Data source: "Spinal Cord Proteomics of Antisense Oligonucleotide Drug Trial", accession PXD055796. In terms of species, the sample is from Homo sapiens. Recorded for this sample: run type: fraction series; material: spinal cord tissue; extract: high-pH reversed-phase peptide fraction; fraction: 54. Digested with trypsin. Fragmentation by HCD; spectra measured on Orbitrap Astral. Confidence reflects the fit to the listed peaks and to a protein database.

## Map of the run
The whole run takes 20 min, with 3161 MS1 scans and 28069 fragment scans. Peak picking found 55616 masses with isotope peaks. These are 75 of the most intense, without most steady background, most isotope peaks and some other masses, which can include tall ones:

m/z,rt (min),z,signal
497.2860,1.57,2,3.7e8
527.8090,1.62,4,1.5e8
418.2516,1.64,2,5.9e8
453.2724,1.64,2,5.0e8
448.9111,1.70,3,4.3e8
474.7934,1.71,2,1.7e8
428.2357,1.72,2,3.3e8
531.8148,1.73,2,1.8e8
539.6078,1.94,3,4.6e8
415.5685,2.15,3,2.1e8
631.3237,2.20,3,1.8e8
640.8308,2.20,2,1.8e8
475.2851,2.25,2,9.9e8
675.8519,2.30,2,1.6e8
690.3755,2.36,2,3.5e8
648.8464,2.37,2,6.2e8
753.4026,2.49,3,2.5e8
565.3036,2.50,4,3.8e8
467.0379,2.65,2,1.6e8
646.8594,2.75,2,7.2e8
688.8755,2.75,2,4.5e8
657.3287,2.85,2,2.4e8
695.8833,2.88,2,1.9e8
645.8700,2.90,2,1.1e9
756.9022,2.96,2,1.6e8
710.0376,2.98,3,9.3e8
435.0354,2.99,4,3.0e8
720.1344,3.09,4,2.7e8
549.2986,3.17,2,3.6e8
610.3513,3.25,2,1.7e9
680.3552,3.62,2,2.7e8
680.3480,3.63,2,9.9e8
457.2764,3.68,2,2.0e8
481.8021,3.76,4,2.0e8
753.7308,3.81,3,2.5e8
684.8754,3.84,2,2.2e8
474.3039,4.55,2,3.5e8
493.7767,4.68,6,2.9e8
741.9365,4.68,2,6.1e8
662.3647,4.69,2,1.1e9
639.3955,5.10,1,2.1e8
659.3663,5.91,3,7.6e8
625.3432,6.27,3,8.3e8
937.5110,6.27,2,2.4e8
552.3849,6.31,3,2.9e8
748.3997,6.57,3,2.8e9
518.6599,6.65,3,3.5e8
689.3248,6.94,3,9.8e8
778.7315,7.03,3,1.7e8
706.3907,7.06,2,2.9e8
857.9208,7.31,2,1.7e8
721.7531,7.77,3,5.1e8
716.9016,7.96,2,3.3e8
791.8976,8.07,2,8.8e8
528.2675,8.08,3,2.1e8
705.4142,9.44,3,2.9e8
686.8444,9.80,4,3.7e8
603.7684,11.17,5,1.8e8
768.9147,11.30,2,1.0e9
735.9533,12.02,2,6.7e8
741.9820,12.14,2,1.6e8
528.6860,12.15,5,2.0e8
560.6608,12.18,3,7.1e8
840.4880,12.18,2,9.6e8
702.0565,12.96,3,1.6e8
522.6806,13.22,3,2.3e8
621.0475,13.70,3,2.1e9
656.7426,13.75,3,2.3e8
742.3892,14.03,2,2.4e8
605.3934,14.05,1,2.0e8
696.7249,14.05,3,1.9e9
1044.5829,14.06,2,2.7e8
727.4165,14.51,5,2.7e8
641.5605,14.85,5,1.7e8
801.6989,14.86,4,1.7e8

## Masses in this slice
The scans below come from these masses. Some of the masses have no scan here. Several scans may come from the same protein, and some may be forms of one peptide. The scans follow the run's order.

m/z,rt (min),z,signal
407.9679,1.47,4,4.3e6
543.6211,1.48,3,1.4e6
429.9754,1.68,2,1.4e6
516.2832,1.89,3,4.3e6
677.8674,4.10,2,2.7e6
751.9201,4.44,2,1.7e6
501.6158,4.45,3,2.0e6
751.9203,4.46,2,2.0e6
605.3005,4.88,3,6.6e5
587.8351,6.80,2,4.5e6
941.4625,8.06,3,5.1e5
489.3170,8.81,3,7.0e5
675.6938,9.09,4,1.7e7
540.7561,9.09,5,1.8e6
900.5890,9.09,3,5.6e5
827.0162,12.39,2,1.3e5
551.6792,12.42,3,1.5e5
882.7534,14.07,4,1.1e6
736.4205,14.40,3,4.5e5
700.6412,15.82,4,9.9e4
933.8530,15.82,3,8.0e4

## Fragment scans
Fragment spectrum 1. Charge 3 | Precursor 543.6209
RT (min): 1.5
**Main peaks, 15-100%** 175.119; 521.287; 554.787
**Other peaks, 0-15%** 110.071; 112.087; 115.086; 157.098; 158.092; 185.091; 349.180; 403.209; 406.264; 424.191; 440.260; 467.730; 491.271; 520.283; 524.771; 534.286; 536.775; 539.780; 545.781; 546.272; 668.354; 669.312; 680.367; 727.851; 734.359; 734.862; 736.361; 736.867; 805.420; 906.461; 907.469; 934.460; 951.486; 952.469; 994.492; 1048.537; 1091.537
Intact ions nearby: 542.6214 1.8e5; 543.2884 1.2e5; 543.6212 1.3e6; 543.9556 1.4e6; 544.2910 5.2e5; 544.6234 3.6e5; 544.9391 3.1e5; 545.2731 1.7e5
Assigned peaks: y1 +R = 175.12 | y5 = 669.31 | y9(2+) = 554.79 | b1 +[+304.2071]-T = 406.26 | b2 +D = 521.29 | y1-NH3 = 158.09 | y3-NH3 = 424.19 | y8-NH3 = 994.49 | y9-NH3 = 1091.54 | y9-H2O(2+) = 545.78 | y9-NH3(2+) = 546.27 | int. PS-CO = 157.10 | int. PS = 185.09 | int. PSVR = 440.26 | int. PSVRPM = 668.35 | immonium H = 110.07 | immonium R-NH3 = 112.09
Matches: {"[+304.2071]-TDPSVRPMHER": "90%"}

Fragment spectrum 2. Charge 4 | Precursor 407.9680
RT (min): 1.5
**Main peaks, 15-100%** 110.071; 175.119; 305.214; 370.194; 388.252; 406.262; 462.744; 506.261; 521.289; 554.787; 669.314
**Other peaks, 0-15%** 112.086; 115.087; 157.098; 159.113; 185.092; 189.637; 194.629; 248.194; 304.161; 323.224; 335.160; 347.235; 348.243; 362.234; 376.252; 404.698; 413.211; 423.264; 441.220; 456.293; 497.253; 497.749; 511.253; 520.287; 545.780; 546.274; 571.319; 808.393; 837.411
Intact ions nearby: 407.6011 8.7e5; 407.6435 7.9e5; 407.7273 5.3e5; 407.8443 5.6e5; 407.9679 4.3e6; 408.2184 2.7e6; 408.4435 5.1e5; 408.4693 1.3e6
The same neutral mass as scan 1, at another charge and at about the same time. Shared peaks include scan 1's b1, b2, y1, y5 and y9(2+).
Assigned peaks: y1 +R = 175.12 | y2 +E = 304.16 | y3 +H = 441.22 | y5 +PM = 669.31 | y5(2+) = 335.16 | y6(2+) +R = 413.21 | y7(2+) +V = 462.74 | y8(2+) +S = 506.26 | y9(2+) +P = 554.79 | y9(3+) = 370.19 | b1 +[+304.2071]-T = 406.26 | b2 +D = 521.29 | y6-NH3 = 808.39 | y6-NH3(2+) = 404.70 | y8-H2O(2+) = 497.25 | y8-NH3(2+) = 497.75 | y9-H2O(2+) = 545.78 | y9-NH3(2+) = 546.27 | int. PS-CO = 157.10 | int. PS = 185.09 | immonium H = 110.07 | immonium R-NH3 = 112.09 | intact tag = 305.21
Matches: {"[+304.2071]-TDPSVRPMHER": "99%"}

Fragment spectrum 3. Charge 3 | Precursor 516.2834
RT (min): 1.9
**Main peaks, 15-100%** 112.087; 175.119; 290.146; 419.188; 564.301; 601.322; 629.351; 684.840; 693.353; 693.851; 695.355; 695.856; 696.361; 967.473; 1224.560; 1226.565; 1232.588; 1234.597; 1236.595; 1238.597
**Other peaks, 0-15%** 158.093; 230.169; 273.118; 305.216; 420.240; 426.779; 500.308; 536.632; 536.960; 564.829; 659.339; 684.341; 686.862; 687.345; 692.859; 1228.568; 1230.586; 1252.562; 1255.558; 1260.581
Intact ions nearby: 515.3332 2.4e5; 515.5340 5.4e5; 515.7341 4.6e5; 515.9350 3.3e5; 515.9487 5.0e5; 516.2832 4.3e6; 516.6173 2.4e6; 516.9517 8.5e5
Assigned peaks: y1 +R = 175.12 | y2 +D = 290.15 | y3 +E = 419.19 | y6(2+) +K[+304.2071]FE = 564.30 | b1 +[+304.2071]-D = 420.24 | b2(2+) +K[+304.2071] = 426.78 | b3(2+) +F = 500.31 | b4(2+) +E = 564.83 | b5(2+) +E = 629.35 | b6(2+) +D = 686.86 | y1-NH3 = 158.09 | y2-NH3 = 273.12 | immonium R-NH3 = 112.09 | intact tag = 305.22
Matches: {"[+304.2071]-DK[+304.2071]FEEDR": "99%"}

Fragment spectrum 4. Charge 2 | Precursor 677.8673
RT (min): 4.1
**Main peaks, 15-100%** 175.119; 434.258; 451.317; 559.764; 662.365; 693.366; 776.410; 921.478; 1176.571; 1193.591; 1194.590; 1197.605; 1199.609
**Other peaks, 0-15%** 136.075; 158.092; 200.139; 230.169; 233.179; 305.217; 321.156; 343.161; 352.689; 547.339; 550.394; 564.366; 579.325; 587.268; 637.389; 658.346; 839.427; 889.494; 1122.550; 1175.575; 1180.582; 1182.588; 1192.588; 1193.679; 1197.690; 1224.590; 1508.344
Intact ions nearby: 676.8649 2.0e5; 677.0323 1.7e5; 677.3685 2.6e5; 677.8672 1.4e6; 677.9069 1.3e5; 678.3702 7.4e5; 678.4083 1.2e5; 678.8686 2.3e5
Assigned peaks: y1 +R = 175.12 | y4 +LQY = 579.33 | y5 +N = 693.37 | y7 +LD = 921.48 | b1 +[+304.2071]-E = 434.26 | b2 +L = 547.34 | b3 +D = 662.37 | b4 +N = 776.41 | b5 +L = 889.49 | y1-NH3 = 158.09 | y2-NH3 = 321.16 | int. LDN = 343.16 | immonium Y = 136.08
Matches: {"[+304.2071]-ELDNLQYR": "99%"}

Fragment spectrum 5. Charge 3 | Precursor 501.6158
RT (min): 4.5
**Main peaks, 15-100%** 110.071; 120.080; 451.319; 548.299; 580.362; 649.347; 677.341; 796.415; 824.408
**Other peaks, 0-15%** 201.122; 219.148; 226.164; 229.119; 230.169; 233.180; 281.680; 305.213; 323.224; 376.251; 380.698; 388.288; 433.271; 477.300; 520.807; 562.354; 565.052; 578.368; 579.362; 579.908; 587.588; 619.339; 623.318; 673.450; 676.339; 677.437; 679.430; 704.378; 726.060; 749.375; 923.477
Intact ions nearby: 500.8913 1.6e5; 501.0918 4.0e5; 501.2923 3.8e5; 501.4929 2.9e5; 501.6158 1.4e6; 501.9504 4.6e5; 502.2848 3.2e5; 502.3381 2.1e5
Assigned peaks: y1 +K[+304.2071] = 451.32 | y1(2+) = 226.16 | y2 +E = 580.36 | y3 +V = 679.43 | b1 +[+304.2071]-A = 376.25 | b2 +G = 433.27 | b3 +D = 548.30 | b4 +E = 677.34 | b5 +F = 824.41 | b6 +V = 923.48 | y2-H2O = 562.35 | y2-H2O(2+) = 281.68 | a4 = 649.35 | a5 = 796.42 | int. VE-CO = 201.12 | int. VE = 229.12 | immonium F = 120.08 | intact tag = 305.21
Matches: {"[+304.2071]-AGDEFVEK[+304.2071]": "99%"}

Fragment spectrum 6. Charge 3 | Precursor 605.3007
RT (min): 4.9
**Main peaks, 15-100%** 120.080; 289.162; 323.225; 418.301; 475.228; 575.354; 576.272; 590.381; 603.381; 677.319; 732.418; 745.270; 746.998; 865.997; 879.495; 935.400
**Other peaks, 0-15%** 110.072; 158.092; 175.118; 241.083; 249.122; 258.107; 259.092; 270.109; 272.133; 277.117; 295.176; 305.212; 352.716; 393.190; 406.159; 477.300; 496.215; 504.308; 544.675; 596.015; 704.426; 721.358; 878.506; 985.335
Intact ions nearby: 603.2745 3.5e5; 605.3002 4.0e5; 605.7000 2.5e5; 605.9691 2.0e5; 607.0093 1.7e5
Assigned peaks: y1 +R = 175.12 | y2 +N = 289.16 | y4 +AD = 475.23 | y5 +T = 576.27 | y6 +T = 677.32 | y8 +EE = 935.40 | b1 +[+304.2071]-L = 418.30 | b3 +GQ = 603.38 | b4 +E = 732.42 | b5 +F = 879.50 | y1-NH3 = 158.09 | y2-NH3 = 272.13 | a4 = 704.43 | int. EE-H2O = 241.08 | int. EF-CO = 249.12 | int. QE = 258.11 | int. EE = 259.09 | int. EF = 277.12 | int. EFE = 406.16 | immonium F = 120.08 | intact tag = 305.21
Matches: {"[+304.2071]-LGQEFEETTADNR": "99%"}

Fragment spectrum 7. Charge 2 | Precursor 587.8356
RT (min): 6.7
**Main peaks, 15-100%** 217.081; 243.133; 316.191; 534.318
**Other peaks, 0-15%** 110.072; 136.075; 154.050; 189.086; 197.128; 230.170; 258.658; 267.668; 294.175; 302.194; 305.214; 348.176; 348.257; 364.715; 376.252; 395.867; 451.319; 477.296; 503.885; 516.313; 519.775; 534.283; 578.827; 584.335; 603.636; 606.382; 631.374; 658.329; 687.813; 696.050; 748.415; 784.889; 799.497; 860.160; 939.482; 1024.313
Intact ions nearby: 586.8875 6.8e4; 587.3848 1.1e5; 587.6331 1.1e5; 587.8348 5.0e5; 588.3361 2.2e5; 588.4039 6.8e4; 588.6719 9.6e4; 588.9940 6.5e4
Assigned peaks: y3 +SEL = 348.18 | b1 +[+304.2071]-A = 376.25 | b2 +T = 477.30 | b3 +G = 534.32 | b4 +P = 631.37 | y2-H2O = 243.13 | b3-H2O = 516.31 | a1 = 348.26 | precursor-H2O(2+) = 578.83 | int. SE-CO = 189.09 | int. PV = 197.13 | int. SE = 217.08 | intact tag = 305.21
Matches: {"[+304.2071]-ATGPPVSEL": "98%"}

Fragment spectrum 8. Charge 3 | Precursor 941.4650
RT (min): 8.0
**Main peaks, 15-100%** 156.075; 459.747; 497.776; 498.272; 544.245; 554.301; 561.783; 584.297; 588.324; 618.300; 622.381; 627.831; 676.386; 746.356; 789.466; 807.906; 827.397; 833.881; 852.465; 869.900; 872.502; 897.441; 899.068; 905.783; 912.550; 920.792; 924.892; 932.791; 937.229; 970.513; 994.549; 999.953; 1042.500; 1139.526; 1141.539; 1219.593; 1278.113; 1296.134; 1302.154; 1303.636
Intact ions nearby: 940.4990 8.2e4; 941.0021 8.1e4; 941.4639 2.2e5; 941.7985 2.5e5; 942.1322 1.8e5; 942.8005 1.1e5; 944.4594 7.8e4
Assigned peaks: y5 = 622.38 | y7 +ET = 852.47 | y9 +AA = 994.55 | y9(2+) = 497.78 | b3 +[+304.2071]-ELE = 676.39 | b4 +L = 789.47 | b5-CH4SO = 872.50
Matches: {"[+304.2071]-ELELM[+15.9949]FGC[+57.0215]QVEGDAAETPPRPR": "60%"}

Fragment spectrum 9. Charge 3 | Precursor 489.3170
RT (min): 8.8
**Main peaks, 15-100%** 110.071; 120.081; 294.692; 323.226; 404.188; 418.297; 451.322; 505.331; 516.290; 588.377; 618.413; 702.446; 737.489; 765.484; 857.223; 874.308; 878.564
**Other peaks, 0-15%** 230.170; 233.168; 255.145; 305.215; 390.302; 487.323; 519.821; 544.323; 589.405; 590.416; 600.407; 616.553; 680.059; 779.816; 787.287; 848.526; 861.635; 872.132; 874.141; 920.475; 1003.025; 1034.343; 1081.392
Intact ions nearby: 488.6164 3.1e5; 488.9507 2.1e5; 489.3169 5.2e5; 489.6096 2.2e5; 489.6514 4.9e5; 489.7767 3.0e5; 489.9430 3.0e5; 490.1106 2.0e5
Assigned peaks: y1 +K[+304.2071] = 451.32 | y2 +H = 588.38 | y2(2+) = 294.69 | y4 +FI = 848.53 | b1 +[+304.2071]-L = 418.30 | b2 +S = 505.33 | b3 +I = 618.41 | b4 +F = 765.48 | b5 +I = 878.56 | b2-H2O = 487.32 | b3-H2O = 600.41 | a1 = 390.30 | a3 = 590.42 | a4 = 737.49 | immonium H = 110.07 | immonium F = 120.08 | intact tag = 305.22
Matches: {"[+304.2071]-LSIFIHK[+304.2071]": "99%"}

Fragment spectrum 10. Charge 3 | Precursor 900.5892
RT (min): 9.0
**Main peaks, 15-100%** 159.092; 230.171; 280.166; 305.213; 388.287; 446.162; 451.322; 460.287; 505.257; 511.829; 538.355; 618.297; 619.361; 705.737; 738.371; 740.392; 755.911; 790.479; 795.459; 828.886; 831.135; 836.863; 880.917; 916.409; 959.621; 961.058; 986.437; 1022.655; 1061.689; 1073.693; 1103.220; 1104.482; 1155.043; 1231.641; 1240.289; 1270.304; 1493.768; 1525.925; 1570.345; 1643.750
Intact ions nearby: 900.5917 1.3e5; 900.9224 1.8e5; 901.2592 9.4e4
Assigned peaks: y1 +K[+304.2071] = 451.32 | y2 +S = 538.36 | y7 = 1061.69 | b4 = 1022.66 | b4(2+) = 511.83 | b10-H2O(2+) = 959.62 | intact tag = 305.21
Matches: {"[+304.2071]-K[+304.2071]LGN[+0.9840]LAK[+304.2071]PTVIISK[+304.2071]": "70%"}

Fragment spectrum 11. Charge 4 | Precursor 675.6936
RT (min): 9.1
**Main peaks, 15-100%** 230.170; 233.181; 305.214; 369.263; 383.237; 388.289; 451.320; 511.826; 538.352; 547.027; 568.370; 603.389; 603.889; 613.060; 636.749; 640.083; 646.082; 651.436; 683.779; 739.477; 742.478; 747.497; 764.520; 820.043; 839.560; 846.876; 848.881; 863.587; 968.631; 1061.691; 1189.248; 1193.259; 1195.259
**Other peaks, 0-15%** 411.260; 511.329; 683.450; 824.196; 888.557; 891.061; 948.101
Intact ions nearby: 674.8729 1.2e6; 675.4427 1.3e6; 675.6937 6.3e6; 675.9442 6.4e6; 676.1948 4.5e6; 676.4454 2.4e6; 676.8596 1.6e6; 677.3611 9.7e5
Assigned peaks: y1 +K[+304.2071] = 451.32 | y2 +S = 538.35 | y3 +I = 651.44 | y4 +I = 764.52 | y5 +V = 863.59 | y7 +PT = 1061.69 | y8(2+) +K[+304.2071] = 747.50 | y10(2+) +LA = 839.56 | b1(2+) +[+304.2071]-K[+304.2071] = 369.26 | b4(2+) +LGN[+0.9840] = 511.83 | b5(2+) +L = 568.37 | b6(2+) +A = 603.89 | b7(2+) +K[+304.2071] = 820.04 | b7(3+) = 547.03 | b9(3+) +PT = 613.06 | b10(2+) +V = 968.63 | b10(3+) = 646.08 | b11(3+) +I = 683.78 | y11-NH3(2+) = 888.56 | int. PTVI = 411.26 | intact tag = 305.21
Matches: {"[+304.2071]-K[+304.2071]LGN[+0.9840]LAK[+304.2071]PTVIISK[+304.2071]": "95%"}

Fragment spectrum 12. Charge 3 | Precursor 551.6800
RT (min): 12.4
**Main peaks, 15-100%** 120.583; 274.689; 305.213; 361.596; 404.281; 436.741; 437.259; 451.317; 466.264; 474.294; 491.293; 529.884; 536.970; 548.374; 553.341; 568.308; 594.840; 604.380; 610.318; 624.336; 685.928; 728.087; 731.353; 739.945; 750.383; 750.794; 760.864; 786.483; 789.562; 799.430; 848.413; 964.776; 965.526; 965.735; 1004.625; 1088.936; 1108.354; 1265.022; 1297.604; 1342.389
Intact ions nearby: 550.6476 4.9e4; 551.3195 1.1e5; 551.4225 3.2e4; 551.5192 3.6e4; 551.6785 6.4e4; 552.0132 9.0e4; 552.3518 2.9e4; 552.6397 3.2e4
Assigned peaks: y1 +K[+304.2071] = 451.32 | y2 +P = 548.37 | y2(2+) = 274.69 | b1 +[+304.2071]-W = 491.29 | b2 +I = 604.38 | b6 = 1004.63 | b4-H2O = 786.48 | intact tag = 305.21
Matches: {"[+304.2071]-WIISSLTPK[+304.2071]": "98%"}

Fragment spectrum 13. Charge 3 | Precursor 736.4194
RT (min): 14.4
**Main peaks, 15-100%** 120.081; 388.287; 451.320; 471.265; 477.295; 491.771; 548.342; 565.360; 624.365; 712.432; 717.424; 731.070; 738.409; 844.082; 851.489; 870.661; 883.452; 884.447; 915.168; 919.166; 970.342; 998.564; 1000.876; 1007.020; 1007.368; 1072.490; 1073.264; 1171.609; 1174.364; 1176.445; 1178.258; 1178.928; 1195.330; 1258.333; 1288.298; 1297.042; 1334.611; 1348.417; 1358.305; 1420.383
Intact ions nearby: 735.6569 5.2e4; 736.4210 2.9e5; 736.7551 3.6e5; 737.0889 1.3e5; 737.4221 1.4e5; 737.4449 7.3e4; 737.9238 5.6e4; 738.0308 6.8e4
Assigned peaks: y1 +K[+304.2071] = 451.32 | y2 +N = 565.36 | y3 +F = 712.43 | b2 +[+304.2071]-TA = 477.30 | b3 +F = 624.37 | b4 +N = 738.41 | b5 +L = 851.49 | b6 +F = 998.56 | y2-NH3 = 548.34 | immonium F = 120.08
Matches: {"[+304.2071]-TAFNLFVGNLNFNK[+304.2071]": "99%"}

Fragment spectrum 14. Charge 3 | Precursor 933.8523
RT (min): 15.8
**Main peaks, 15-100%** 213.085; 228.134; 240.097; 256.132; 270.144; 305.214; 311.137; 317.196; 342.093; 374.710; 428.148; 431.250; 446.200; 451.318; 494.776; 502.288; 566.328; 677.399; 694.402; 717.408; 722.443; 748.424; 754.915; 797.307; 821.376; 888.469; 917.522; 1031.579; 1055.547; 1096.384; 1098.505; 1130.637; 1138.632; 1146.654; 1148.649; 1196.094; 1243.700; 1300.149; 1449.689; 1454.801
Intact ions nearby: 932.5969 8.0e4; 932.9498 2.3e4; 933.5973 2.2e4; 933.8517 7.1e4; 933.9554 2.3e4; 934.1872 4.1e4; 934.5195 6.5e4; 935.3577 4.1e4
Assigned peaks: y1 +K[+304.2071] = 451.32 | y3 +QD = 694.40 | b4 = 748.42 | b8 = 1148.65 | b7-H2O = 1031.58 | b8-H2O = 1130.64 | intact tag = 305.21
Matches: {"[+304.2071]-TVQDLTSVVQTLLQQM[+15.9949]QDK[+304.2071]": "60%"}

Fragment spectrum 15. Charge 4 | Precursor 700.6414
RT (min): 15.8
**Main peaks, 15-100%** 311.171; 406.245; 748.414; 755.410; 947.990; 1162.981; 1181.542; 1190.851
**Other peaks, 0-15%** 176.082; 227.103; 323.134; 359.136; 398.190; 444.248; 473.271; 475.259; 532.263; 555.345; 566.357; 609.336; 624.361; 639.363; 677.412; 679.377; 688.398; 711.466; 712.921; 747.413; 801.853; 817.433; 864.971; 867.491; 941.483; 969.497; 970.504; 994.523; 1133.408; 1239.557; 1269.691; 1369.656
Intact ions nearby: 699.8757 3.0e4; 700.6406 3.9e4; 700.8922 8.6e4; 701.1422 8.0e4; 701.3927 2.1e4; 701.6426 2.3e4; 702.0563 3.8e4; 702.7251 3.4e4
Assigned peaks: y2 +DK[+304.2071] = 566.36 | y5 +QM[+15.9949]Q = 969.50 | b4 = 748.41 | y11-H2O(2+) = 817.43 | y12-NH3(2+) = 867.49 | y5 iso1 = 970.50
Matches: {"[+304.2071]-TVQDLTSVVQTLLQQM[+15.9949]QDK[+304.2071]": "60%"}

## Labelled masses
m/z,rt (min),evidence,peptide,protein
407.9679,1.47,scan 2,[+304.2071]-TDPSVRPMHER,OCIAD1
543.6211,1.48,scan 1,[+304.2071]-TDPSVRPMHER,OCIAD1
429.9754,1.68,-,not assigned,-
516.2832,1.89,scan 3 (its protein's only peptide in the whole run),[+304.2071]-DK[+304.2071]FEEDR,ACACA (rests on one peptide)
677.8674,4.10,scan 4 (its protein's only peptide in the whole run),[+304.2071]-ELDNLQYR,TAOK1 (or a close relative) (rests on one peptide)
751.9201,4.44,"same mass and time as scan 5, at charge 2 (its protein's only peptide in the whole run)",[+304.2071]-AGDEFVEK[+304.2071],HADH (rests on one peptide)
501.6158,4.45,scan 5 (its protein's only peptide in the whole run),[+304.2071]-AGDEFVEK[+304.2071],HADH (rests on one peptide)
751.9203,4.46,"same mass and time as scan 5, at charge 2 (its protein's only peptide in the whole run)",[+304.2071]-AGDEFVEK[+304.2071],HADH (rests on one peptide)
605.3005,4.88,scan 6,[+304.2071]-LGQEFEETTADNR,PMP2
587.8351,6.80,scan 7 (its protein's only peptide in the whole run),[+304.2071]-ATGPPVSEL,H1-5 (rests on one peptide)
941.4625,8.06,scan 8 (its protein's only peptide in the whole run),[+304.2071]-ELELM[+15.9949]FGC[+57.0215]QVEGDAAETPPRPR (uncertain),"MAP2K1, if the peptide is right (rests on one peptide)"
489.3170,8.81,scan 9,[+304.2071]-LSIFIHK[+304.2071],HECTD4
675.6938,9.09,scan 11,[+304.2071]-K[+304.2071]LGN[+0.9840]LAK[+304.2071]PTVIISK[+304.2071],PMP2
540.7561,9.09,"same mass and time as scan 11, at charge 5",[+304.2071]-K[+304.2071]LGN[+0.9840]LAK[+304.2071]PTVIISK[+304.2071],PMP2
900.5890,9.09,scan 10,[+304.2071]-K[+304.2071]LGN[+0.9840]LAK[+304.2071]PTVIISK[+304.2071] (uncertain),"PMP2, if the peptide is right"
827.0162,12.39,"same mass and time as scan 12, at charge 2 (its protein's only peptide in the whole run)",[+304.2071]-WIISSLTPK[+304.2071],F5 (rests on one peptide)
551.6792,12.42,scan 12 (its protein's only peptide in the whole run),[+304.2071]-WIISSLTPK[+304.2071],F5 (rests on one peptide)
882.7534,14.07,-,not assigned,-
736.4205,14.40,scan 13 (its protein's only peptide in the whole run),[+304.2071]-TAFNLFVGNLNFNK[+304.2071],NCL (rests on one peptide)
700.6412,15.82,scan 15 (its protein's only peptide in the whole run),[+304.2071]-TVQDLTSVVQTLLQQM[+15.9949]QDK[+304.2071] (uncertain),"HSBP1, if the peptide is right (rests on one peptide)"
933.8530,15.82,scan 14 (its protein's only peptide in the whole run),[+304.2071]-TVQDLTSVVQTLLQQM[+15.9949]QDK[+304.2071] (uncertain),"HSBP1, if the peptide is right (rests on one peptide)"

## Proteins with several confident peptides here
- Scans 6 and 11: 2 peptides of Myelin P2 protein (PMP2, P02689). These scans cover residues 32-45 and 67-79 of its 132 residues. Scan 10 may belong here too.